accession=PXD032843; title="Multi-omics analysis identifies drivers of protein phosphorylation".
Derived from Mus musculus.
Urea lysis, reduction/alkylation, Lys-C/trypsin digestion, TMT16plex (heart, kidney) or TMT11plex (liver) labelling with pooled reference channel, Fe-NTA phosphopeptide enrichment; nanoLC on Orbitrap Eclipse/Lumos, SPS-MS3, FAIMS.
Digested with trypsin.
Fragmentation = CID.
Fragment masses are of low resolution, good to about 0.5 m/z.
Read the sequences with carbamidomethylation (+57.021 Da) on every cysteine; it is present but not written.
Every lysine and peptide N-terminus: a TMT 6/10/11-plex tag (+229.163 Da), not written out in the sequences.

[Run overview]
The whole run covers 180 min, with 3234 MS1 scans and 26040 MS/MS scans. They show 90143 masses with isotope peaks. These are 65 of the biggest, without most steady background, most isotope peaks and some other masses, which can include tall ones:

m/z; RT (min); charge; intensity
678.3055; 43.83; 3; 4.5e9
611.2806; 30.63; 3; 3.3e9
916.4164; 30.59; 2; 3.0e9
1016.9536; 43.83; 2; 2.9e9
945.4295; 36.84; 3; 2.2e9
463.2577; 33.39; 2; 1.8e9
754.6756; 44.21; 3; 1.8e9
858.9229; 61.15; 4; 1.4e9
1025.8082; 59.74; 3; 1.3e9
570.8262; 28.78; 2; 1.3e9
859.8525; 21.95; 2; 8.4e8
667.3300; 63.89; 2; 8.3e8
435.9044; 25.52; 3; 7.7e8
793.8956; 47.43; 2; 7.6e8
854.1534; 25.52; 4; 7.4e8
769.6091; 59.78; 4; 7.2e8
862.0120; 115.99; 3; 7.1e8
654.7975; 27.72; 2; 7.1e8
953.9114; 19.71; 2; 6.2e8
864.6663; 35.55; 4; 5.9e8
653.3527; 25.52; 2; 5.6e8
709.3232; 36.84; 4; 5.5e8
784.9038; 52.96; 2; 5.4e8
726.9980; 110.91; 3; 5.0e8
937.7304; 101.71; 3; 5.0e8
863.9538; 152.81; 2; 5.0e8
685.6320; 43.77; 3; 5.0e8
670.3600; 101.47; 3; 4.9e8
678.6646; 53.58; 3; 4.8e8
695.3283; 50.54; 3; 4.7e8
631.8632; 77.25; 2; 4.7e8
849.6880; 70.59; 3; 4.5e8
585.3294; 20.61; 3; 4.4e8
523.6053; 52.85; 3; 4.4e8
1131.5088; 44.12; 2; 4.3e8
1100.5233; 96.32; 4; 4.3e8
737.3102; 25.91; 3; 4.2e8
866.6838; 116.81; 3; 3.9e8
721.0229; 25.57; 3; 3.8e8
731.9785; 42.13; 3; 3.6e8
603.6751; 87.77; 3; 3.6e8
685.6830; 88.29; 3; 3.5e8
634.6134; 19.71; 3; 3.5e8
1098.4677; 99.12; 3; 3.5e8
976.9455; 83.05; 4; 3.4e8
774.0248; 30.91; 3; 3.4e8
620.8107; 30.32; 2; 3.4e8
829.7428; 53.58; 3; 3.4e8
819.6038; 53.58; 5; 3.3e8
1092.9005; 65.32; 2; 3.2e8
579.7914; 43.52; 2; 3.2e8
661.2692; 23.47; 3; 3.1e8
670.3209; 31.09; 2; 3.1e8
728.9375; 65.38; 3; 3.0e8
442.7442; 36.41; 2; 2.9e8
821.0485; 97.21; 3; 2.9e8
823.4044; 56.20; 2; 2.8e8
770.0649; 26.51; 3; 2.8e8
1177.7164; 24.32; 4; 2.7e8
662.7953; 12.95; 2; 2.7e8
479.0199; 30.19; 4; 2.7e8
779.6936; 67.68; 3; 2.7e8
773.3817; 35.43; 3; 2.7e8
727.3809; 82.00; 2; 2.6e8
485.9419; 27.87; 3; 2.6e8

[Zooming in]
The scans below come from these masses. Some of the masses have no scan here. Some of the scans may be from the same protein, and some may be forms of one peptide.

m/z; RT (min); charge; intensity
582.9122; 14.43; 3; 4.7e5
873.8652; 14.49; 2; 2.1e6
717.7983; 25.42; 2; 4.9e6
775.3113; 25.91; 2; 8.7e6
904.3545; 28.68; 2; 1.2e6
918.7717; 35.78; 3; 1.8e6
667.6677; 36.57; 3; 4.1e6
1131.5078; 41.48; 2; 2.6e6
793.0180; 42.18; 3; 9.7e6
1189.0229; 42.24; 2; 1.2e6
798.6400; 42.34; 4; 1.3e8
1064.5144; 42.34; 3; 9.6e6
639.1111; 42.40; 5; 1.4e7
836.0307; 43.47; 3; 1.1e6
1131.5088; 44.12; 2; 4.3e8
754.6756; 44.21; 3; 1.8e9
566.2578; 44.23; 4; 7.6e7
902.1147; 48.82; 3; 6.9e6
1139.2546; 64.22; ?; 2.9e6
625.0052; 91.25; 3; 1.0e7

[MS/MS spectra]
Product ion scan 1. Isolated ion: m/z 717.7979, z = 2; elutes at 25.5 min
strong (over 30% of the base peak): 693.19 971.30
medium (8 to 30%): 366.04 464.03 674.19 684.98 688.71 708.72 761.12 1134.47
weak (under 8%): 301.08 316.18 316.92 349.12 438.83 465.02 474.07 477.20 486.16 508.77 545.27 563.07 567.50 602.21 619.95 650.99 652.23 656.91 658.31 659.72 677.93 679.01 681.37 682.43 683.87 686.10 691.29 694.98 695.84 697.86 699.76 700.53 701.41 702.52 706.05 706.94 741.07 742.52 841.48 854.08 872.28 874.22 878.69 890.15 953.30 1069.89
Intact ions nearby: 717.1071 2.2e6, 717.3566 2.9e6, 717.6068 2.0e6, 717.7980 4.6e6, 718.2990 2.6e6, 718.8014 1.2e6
Peptide: EGEEPTVYS[+79.9663]D (0.99)
Source protein: Membrane-associated progesterone receptor component 1 (Pgrmc1, O55022)
Explained peaks: 301.08 [y2] | 366.04 [y3-H3PO4] | 464.03 [y3] | 545.27 [b3] | 563.07 [y4] | 674.19 [b4] | 708.72 [precursor-H2O(2+)] | 761.12 [y6] | 890.15 [y7] | 971.30 [b7] | 1134.47 [b8]

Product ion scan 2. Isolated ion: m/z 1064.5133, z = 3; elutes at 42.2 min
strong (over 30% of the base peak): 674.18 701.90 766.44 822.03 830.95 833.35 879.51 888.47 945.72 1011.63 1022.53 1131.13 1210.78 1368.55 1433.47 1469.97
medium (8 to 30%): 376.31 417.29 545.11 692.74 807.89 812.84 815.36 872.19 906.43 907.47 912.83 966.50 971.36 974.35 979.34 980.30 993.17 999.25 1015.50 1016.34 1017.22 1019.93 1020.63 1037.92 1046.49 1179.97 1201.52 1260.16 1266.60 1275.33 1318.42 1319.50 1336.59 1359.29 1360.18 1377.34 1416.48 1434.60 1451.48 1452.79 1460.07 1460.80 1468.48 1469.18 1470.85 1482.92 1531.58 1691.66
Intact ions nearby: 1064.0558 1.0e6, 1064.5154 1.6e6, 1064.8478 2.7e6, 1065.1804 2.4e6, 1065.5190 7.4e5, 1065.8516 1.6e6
Compared with scan 1, the neutral mass is about 1756.94 Da heavier. Shared peaks include that scan's b3, b4 and b7.
Peptide: EGEEPTVYS[+79.9663]DDEEPKDETARK (0.95)
Source protein: Membrane-associated progesterone receptor component 1 (Pgrmc1, O55022)
Explained peaks: 376.31 [y1] | 417.29 [y5(2+)] | 545.11 [b3] | 674.18 [b4] | 701.90 [y8(2+)] | 766.44 [b11(2+)] | 807.89 [y16(3+)] | 815.36 [y5-H2O] | 822.03 [b12-H2O(2+) or y10-H2O(2+)] | 830.95 [y10(2+) or b12(2+)] | 833.35 [y5] | 872.19 [b6] | 879.51 [y11-H2O(2+)] | 888.47 [y11(2+)] | 945.72 [y12(2+)] | 971.36 [b7] | 980.30 [y13-H3PO4(2+)] | 1131.13 [b16-H3PO4(2+)] | 1179.97 [b16(2+)] | 1210.78 [y16(2+) or y17-H3PO4(2+)] | 1275.33 [y18-H3PO4(2+)] | 1318.42 [b10-H3PO4] | 1319.50 [b10-H3PO4 isotope] | 1416.48 [b10] | 1433.47 [b11-H3PO4] | 1434.60 [b11-H3PO4 isotope] | 1531.58 [b11 or y9] | 1691.66 [b13-H3PO4]

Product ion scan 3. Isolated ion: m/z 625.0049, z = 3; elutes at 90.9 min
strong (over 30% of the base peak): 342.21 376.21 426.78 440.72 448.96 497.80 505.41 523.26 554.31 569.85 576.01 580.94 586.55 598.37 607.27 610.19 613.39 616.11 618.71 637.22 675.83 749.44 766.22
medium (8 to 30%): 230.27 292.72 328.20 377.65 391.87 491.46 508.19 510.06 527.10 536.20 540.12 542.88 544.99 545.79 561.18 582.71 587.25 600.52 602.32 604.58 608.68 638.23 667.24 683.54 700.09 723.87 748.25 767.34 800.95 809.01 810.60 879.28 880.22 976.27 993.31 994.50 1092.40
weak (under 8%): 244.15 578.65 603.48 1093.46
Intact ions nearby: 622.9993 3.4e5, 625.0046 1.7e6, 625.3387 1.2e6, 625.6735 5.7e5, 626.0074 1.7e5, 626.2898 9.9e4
Peptide: RES[+79.9663]VVNLENFK (0.99)
Source protein: Death-associated protein kinase 2 (Dapk2, Q8VDF3)
Explained peaks: 292.72 [b3-H3PO4(2+)] | 376.21 [y1] | 391.87 [b5-H3PO4(2+)] | 440.72 [b5(2+) or y5(2+)] | 448.96 [b6-H3PO4(2+)] | 505.41 [b7-H3PO4(2+)] | 523.26 [y2] | 554.31 [b7(2+)] | 569.85 [b8-H3PO4(2+)] | 618.71 [b8(2+)] | 637.22 [y3] | 638.23 [y3 isotope] | 675.83 [b9(2+)] | 748.25 [y4-H2O] | 749.44 [b10(2+)] | 766.22 [y4] | 767.34 [y4 isotope] | 879.28 [y5] | 993.31 [y6] | 1092.40 [y7] | 1093.46 [y7 isotope]

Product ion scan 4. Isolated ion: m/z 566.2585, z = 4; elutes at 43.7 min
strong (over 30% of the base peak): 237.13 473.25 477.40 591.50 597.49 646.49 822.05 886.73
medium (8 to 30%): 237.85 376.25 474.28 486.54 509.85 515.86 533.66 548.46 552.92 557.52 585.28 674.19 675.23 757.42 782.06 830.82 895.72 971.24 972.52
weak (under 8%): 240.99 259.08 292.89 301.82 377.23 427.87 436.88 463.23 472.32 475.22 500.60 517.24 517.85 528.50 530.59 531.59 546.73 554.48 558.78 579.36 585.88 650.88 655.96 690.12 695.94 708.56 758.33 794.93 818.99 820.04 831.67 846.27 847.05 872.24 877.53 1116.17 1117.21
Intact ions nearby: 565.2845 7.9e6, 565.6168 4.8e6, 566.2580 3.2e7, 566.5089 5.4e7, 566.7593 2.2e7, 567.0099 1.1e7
Compared with scan 2, the neutral mass is about 929.51 Da lighter. Shared peaks include that scan's b4, b6, b7 and y1. Moved by the same mass, divided by the ion's charge: scan 2's y8(2+) to 237.13 (y2(2+) here).
Peptide: EGEEPTVYS[+79.9663]DDEEPK (0.65); or EGEEPTVY[+79.9663]SDDEEPK (0.25)
The doubt is over which residue is modified.
Source protein: Membrane-associated progesterone receptor component 1 (Pgrmc1, O55022)
Explained peaks, assuming the first: 237.13 [y2(2+)] | 376.25 [y1] | 377.23 [y1 isotope] | 473.25 [y2] | 474.28 [y2 isotope] | 477.40 [b7-H2O(2+)] | 486.54 [b7(2+)] | 515.86 [y7-H3PO4(2+)] | 517.24 [a3] | 585.28 [y3-NH3] | 646.49 [y8(2+)] | 674.19 [b4] | 675.23 [b4 isotope] | 695.94 [y9(2+)] | 757.42 [b11-H2O(2+)] | 782.06 [b12-H3PO4(2+)] | 794.93 [y11(2+)] | 822.05 [b12-H2O(2+)] | 830.82 [b12(2+)] | 872.24 [b6] | 895.72 [b13(2+)] | 971.24 [b7]

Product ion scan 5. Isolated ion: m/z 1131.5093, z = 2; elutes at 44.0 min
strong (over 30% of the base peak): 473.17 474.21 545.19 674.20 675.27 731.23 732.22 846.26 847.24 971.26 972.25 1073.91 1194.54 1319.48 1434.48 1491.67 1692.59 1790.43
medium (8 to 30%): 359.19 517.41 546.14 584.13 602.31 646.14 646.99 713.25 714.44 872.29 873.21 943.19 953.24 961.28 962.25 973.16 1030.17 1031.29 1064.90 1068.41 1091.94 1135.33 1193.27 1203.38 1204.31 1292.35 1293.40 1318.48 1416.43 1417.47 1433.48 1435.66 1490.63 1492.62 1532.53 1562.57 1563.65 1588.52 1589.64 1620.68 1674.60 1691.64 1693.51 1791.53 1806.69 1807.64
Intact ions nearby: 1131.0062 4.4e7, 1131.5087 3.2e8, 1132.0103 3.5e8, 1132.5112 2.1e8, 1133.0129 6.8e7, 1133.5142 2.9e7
Against scan 1, the neutral mass is about 827.42 Da heavier. Shared peaks include scan 1's b3, b4 and b7. Shifted by that mass: that scan's y6 to 1588.52 (y11 here).
Peptide: EGEEPTVYS[+79.9663]DDEEPK (0.98)
Source protein: Membrane-associated progesterone receptor component 1 (Pgrmc1, O55022)
Explained peaks: 359.19 [b1 or y1-NH3] | 473.17 [y2] | 474.21 [y2 isotope] | 545.19 [b3] | 546.14 [b3 isotope] | 584.13 [y3-H2O] | 602.31 [y3] | 646.14 [a4 or y8(2+)] | 674.20 [b4] | 675.27 [b4 isotope] | 713.25 [y4-H2O] | 731.23 [y4] | 846.26 [y5] | 872.29 [b6] | 953.24 [b7-H2O] | 961.28 [y6] | 971.26 [b7] | 1193.27 [y8-H3PO4] | 1203.38 [b9-H3PO4] | 1292.35 [y9-H3PO4] | 1293.40 [y9-H3PO4 isotope] | 1318.48 [b10-H3PO4] | 1416.43 [b10] | 1433.48 [b11-H3PO4] | 1490.63 [y11-H3PO4] | 1491.67 [y10] | 1492.62 [y10 isotope] | 1562.57 [b12-H3PO4] | 1588.52 [y11] | 1691.64 [b13-H3PO4]

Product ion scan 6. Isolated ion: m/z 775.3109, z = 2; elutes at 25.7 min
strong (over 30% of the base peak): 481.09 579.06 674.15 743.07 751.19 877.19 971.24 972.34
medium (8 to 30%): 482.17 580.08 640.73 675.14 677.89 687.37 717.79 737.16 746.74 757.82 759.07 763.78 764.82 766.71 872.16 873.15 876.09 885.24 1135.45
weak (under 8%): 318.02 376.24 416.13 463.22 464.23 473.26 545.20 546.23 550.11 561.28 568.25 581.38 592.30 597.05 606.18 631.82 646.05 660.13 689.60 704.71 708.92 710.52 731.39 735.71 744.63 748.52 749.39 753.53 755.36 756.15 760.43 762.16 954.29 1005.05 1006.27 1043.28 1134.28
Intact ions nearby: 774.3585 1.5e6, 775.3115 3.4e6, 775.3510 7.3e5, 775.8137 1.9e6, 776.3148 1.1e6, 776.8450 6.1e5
Relative to scan 1, the neutral mass is about 115.03 Da heavier. Shared peaks include scan 1's b3, b4 and b7. Moved by the same mass: that scan's y3 to 579.06 (y4 here), y4 to 677.89 (y5 here), y6 to 876.09 (y7 here), y7 to 1005.05 (y8 here).
Peptide: EGEEPTVYS[+79.9663]DD (0.80); or EGEEPTVY[+79.9663]SDD (0.15)
The doubt is over which residue is modified.
Source protein: Membrane-associated progesterone receptor component 1 (Pgrmc1, O55022)
Explained peaks, assuming the first: 318.02 [y3-H3PO4] | 416.13 [b2] | 481.09 [y4-H3PO4] | 482.17 [y4-H3PO4 isotope] | 545.20 [b3] | 579.06 [y4] | 646.05 [a4] | 660.13 [y5-H2O] | 674.15 [b4] | 677.89 [y5] | 872.16 [b6] | 876.09 [y7] | 971.24 [b7] | 1005.05 [y8]

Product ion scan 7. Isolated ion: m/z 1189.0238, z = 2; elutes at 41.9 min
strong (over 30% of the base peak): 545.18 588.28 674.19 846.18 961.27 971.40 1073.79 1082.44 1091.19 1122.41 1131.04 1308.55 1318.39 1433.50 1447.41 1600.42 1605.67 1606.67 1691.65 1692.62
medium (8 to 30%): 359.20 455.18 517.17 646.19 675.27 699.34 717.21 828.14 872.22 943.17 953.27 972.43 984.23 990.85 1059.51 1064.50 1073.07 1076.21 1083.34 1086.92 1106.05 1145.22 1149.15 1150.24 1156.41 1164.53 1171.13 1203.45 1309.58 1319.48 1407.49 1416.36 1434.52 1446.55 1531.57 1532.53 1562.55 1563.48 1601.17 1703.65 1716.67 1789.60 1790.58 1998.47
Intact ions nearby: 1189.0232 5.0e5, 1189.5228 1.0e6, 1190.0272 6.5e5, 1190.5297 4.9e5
Against scan 5, this peptide measures about 115.03 Da heavier. Recurring here: that scan's b3, b4, b6, b7 and b10. Moved by the same mass: that scan's y2 to 588.28 (y3 here), y3 to 717.21 (y4 here), y5 to 961.27 (y6 here), y11 to 1703.65 (y12 here).
Peptide: EGEEPTVYS[+79.9663]DDEEPKD (0.90); or EGEEPT[+79.9663]VYSDDEEPKD (0.05)
The doubt is over which residue is modified.
Source protein: Membrane-associated progesterone receptor component 1 (Pgrmc1, O55022)
Explained peaks, assuming the first: 359.20 [b1] | 517.17 [a3] | 545.18 [b3] | 588.28 [y3] | 646.19 [a4] | 674.19 [b4] | 675.27 [b4 isotope] | 699.34 [y4-H2O] | 717.21 [y4] | 872.22 [b6] | 953.27 [b7-H2O] | 961.27 [y6] | 971.40 [b7] | 972.43 [b7 isotope] | 1073.79 [b15-H3PO4(2+)] | 1122.41 [b15(2+)] | 1203.45 [b9-H3PO4] | 1308.55 [y9-H3PO4] | 1309.58 [y9-H3PO4 isotope] | 1318.39 [b10-H3PO4] | 1319.48 [b10-H3PO4 isotope] | 1407.49 [y10-H3PO4] | 1416.36 [b10] | 1433.50 [b11-H3PO4] | 1434.52 [b11-H3PO4 isotope] | 1531.57 [b11] | 1532.53 [b11 isotope] | 1562.55 [b12-H3PO4] | 1563.48 [b12-H3PO4 isotope] | 1605.67 [y12-H3PO4] | 1691.65 [b13-H3PO4] | 1692.62 [b13-H3PO4 isotope] | 1703.65 [y12] | 1789.60 [b13] | 1790.58 [b13 isotope]

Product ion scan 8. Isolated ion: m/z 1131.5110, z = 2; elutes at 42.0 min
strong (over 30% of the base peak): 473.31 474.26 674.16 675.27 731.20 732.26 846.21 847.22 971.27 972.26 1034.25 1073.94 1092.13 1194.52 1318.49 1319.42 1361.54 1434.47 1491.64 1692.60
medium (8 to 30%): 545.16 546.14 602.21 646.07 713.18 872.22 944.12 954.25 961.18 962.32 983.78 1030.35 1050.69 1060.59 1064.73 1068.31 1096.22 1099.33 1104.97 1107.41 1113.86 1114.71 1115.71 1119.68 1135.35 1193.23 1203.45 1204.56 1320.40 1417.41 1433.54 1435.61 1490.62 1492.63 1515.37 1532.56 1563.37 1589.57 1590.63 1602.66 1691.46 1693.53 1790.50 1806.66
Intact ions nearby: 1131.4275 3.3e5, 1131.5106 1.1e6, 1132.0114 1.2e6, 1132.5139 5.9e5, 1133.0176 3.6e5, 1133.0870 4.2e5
The same precursor as scan 5, but 2 min earlier. The peaks in common include that scan's b6, b7, y2, y3, y4, y5, y6 and y10.
Peptide: EGEEPTVYS[+79.9663]DDEEPK (0.98)
Source protein: Membrane-associated progesterone receptor component 1 (Pgrmc1, O55022)
Explained peaks: 473.31 [y2] | 474.26 [y2 isotope] | 545.16 [b3] | 602.21 [y3] | 646.07 [a4 or y8(2+)] | 674.16 [b4] | 675.27 [b4 isotope] | 713.18 [y4-H2O] | 731.20 [y4] | 846.21 [y5] | 872.22 [b6] | 961.18 [y6] | 962.32 [y6 isotope] | 971.27 [b7] | 1030.35 [y7-H3PO4] | 1193.23 [y8-H3PO4] | 1203.45 [b9-H3PO4] | 1204.56 [b9-H3PO4 isotope] | 1318.49 [b10-H3PO4] | 1433.54 [b11-H3PO4] | 1490.62 [y11-H3PO4] | 1491.64 [y10] | 1492.63 [y10 isotope] | 1691.46 [b13-H3PO4]

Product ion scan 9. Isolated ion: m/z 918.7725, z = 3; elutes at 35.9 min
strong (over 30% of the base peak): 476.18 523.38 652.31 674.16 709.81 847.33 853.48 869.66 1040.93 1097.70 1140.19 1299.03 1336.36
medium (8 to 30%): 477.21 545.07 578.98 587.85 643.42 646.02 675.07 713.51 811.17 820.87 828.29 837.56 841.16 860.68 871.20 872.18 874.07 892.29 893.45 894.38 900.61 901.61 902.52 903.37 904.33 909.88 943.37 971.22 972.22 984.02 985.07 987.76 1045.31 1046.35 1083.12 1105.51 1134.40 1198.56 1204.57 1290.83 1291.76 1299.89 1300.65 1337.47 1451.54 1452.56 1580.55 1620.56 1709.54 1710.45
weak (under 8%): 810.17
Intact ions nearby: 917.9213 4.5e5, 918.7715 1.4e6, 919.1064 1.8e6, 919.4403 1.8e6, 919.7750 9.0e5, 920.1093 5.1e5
Against scan 7, this peptide measures about 377.26 Da heavier. The peaks in common include that scan's b3, b4 and b7.
Peptide: EGEEPTVYSDDEEPKDETAR (0.99)
Source protein: Membrane-associated progesterone receptor component 1 (Pgrmc1, O55022)
Explained peaks: 476.18 [y4] | 477.21 [y4 isotope] | 523.38 [y7(2+)] | 545.07 [b3] | 587.85 [y8(2+)] | 652.31 [y9(2+)] | 674.16 [b4] | 675.07 [b4 isotope] | 709.81 [y10(2+)] | 811.17 [y12(2+)] | 892.29 [y13(2+)] | 943.37 [a7] | 971.22 [b7] | 972.22 [b7 isotope] | 1040.93 [y16(2+)] | 1045.31 [y7] | 1046.35 [y7 isotope] | 1105.51 [y17(2+)] | 1134.40 [b8] | 1140.19 [b16(2+)] | 1198.56 [y19(2+)] | 1204.57 [b17(2+)] | 1290.83 [b19(2+)] | 1336.36 [b10] | 1337.47 [b10 isotope] | 1451.54 [b11] | 1452.56 [b11 isotope] | 1580.55 [b12] | 1620.56 [y12] | 1709.54 [b13] | 1710.45 [b13 isotope]

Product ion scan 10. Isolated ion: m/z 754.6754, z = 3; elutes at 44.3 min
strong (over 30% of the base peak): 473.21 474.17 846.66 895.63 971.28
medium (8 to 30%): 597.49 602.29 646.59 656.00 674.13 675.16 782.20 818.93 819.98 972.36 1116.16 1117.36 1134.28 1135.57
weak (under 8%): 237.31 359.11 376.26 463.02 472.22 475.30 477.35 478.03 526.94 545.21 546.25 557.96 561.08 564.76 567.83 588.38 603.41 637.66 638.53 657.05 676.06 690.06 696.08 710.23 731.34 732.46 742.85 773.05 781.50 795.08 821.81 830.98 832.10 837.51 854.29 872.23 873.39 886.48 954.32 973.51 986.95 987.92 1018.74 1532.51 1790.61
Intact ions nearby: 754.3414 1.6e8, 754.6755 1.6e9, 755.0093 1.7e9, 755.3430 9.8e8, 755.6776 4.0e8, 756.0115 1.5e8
The same neutral mass as scan 5, at another charge and at about the same time. Shared peaks include scan 5's b3, b4, b6, b7, y2 and y4.
Peptide: EGEEPTVYS[+79.9663]DDEEPK (0.99)
Source protein: Membrane-associated progesterone receptor component 1 (Pgrmc1, O55022)
Explained peaks: 237.31 [y2(2+)] | 359.11 [b1] | 376.26 [y1] | 473.21 [y2] | 474.17 [y2 isotope] | 477.35 [b7-H2O(2+)] | 545.21 [b3] | 546.25 [b3 isotope] | 567.83 [b8(2+)] | 597.49 [y8-H3PO4(2+)] | 602.29 [y3 or b9-H3PO4(2+)] | 646.59 [y8(2+) or y9-H3PO4(2+)] | 656.00 [b4-H2O] | 657.05 [b4-H2O isotope] | 674.13 [b4] | 675.16 [b4 isotope] | 731.34 [y4] | 782.20 [b12-H3PO4(2+)] | 795.08 [y11(2+)] | 830.98 [b12(2+)] | 846.66 [b13-H3PO4(2+) or y5] | 872.23 [b6] | 873.39 [b6 isotope] | 895.63 [b13(2+)] | 971.28 [b7] | 972.36 [b7 isotope] | 1134.28 [b8]

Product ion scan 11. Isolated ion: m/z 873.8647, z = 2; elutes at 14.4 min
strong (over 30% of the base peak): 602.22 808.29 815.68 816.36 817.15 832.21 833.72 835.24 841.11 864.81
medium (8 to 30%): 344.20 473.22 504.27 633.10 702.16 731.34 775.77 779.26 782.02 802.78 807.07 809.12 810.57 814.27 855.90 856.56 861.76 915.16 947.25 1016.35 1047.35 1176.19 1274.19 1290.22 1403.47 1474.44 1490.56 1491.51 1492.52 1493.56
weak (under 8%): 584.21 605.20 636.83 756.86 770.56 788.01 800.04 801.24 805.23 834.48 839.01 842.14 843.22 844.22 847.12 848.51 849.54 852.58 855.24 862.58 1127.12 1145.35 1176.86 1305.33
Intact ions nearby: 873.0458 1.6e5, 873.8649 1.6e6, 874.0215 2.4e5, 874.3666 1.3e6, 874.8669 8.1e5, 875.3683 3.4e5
Peptide: NCES[+79.9663]DTEENIAR (0.99)
Source protein: Death-associated protein kinase 2 (Dapk2, Q8VDF3)
Explained peaks: 344.20 [b1] | 473.22 [y4] | 504.27 [b2] | 584.21 [y5-H2O] | 602.22 [y5] | 605.20 [a3] | 633.10 [b3] | 702.16 [b4-H3PO4] | 731.34 [y6] | 782.02 [b4-H2O] | 800.04 [b4] | 814.27 [y7-H2O] | 832.21 [y7] | 864.81 [precursor-H2O(2+)] | 915.16 [b5] | 947.25 [y8] | 1016.35 [y9-H3PO4] | 1047.35 [b7-H3PO4] | 1127.12 [b7-H2O] | 1176.19 [b8-H3PO4] | 1274.19 [b8] | 1290.22 [b9-H3PO4] | 1305.33 [y11-H3PO4] | 1403.47 [b10-H3PO4 or y11] | 1474.44 [b11-H3PO4]

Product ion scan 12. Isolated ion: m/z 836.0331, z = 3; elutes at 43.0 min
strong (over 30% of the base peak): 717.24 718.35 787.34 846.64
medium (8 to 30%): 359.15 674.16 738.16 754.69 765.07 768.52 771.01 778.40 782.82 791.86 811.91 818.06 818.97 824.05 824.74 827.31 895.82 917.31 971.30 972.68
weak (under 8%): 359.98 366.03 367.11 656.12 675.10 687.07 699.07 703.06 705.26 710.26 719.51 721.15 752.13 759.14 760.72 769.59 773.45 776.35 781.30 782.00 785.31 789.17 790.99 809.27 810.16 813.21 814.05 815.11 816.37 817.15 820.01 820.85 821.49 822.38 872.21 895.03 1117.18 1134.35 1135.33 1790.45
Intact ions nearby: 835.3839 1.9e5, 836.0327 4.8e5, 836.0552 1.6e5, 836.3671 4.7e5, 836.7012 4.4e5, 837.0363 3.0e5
Against scan 7, the neutral mass is about 129.04 Da heavier. The peaks in common include that scan's b1, b4, b6 and b7. Moved by the same mass: scan 7's y3 to 717.24 (y4 here).
Peptide: EGEEPTVYS[+79.9663]DDEEPKDE (0.95)
Source protein: Membrane-associated progesterone receptor component 1 (Pgrmc1, O55022)
Explained peaks: 359.15 [b1] | 656.12 [b4-H2O] | 674.16 [b4] | 675.10 [b4 isotope] | 717.24 [y4] | 759.14 [y10-H2O(2+)] | 768.52 [y10(2+) or y11-H3PO4(2+)] | 771.01 [b5] | 782.00 [b12-H3PO4(2+)] | 818.06 [y11(2+)] | 846.64 [b13-H3PO4(2+) or y5] | 872.21 [b6] | 895.82 [b13(2+)] | 917.31 [y13(2+)] | 971.30 [b7] | 972.68 [y14-H2O(2+) or y14-NH3(2+)] | 1134.35 [b8]

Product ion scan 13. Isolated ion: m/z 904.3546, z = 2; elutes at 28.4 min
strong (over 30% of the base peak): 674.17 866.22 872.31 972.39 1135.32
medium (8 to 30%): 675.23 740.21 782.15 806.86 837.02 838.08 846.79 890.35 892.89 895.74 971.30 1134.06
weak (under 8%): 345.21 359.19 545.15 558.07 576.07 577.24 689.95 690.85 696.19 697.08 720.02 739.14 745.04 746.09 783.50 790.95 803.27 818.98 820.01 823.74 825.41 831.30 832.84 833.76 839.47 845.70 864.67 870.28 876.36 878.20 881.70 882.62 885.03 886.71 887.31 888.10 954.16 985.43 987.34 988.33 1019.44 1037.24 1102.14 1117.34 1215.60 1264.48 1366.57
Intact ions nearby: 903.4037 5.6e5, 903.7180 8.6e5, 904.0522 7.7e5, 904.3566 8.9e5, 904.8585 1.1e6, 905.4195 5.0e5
Relative to scan 1, the neutral mass is about 373.11 Da heavier. The peaks in common include that scan's b3, b4 and b7. Moved by the same mass: that scan's y3 to 837.02 (y6 here), y6 to 1134.06 (y9 here).
Peptide: EGEEPTVY[+79.9663]SDDEE (0.60); or EGEEPTVYS[+79.9663]DDEE (0.40)
The doubt is over which residue is modified.
Source protein: Membrane-associated progesterone receptor component 1 (Pgrmc1, O55022)
Explained peaks, assuming the first: 359.19 [b1] | 545.15 [b3] | 576.07 [y5-H2O] | 674.17 [b4] | 675.23 [b4 isotope] | 818.98 [y6-H2O] | 820.01 [y6-H2O isotope] | 837.02 [y6] | 872.31 [b6] | 971.30 [b7] | 1037.24 [y8] | 1134.06 [y9]

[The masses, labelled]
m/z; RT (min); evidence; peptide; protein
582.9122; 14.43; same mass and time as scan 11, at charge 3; NCES[+79.9663]DTEENIAR; Dapk2
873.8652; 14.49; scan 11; NCES[+79.9663]DTEENIAR; Dapk2
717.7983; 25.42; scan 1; EGEEPTVYS[+79.9663]D; Pgrmc1
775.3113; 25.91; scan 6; EGEEPTVYS[+79.9663]DD (site uncertain); Pgrmc1
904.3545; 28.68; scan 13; EGEEPTVY[+79.9663]SDDEE (site uncertain); Pgrmc1
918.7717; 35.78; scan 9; EGEEPTVYSDDEEPKDETAR; Pgrmc1
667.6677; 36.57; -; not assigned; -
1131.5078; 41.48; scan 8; EGEEPTVYS[+79.9663]DDEEPK; Pgrmc1
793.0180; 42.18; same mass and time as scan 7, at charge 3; EGEEPTVYS[+79.9663]DDEEPKD (site uncertain); Pgrmc1
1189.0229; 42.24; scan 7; EGEEPTVYS[+79.9663]DDEEPKD (site uncertain); Pgrmc1
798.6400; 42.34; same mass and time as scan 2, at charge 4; EGEEPTVYS[+79.9663]DDEEPKDETARK; Pgrmc1
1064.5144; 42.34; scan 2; EGEEPTVYS[+79.9663]DDEEPKDETARK; Pgrmc1
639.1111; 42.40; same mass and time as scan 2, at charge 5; EGEEPTVYS[+79.9663]DDEEPKDETARK; Pgrmc1
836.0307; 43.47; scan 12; EGEEPTVYS[+79.9663]DDEEPKDE; Pgrmc1
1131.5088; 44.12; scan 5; EGEEPTVYS[+79.9663]DDEEPK; Pgrmc1
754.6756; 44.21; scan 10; EGEEPTVYS[+79.9663]DDEEPK; Pgrmc1
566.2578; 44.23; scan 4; EGEEPTVYS[+79.9663]DDEEPK (site uncertain); Pgrmc1
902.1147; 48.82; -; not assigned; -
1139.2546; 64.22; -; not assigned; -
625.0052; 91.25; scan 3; RES[+79.9663]VVNLENFK; Dapk2

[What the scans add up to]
- Scans 1, 2, 4, 5, 6, 7, 8, 9, 10, 12 and 13: 8 peptides of Membrane-associated progesterone receptor component 1 (Pgrmc1, O55022). These scans cover residues 173-193 of its 195 residues.
- Scans 3 and 11: 2 peptides of Death-associated protein kinase 2 (Dapk2, Q8VDF3). These scans cover residues 297-307 and 346-357 of its 370 residues.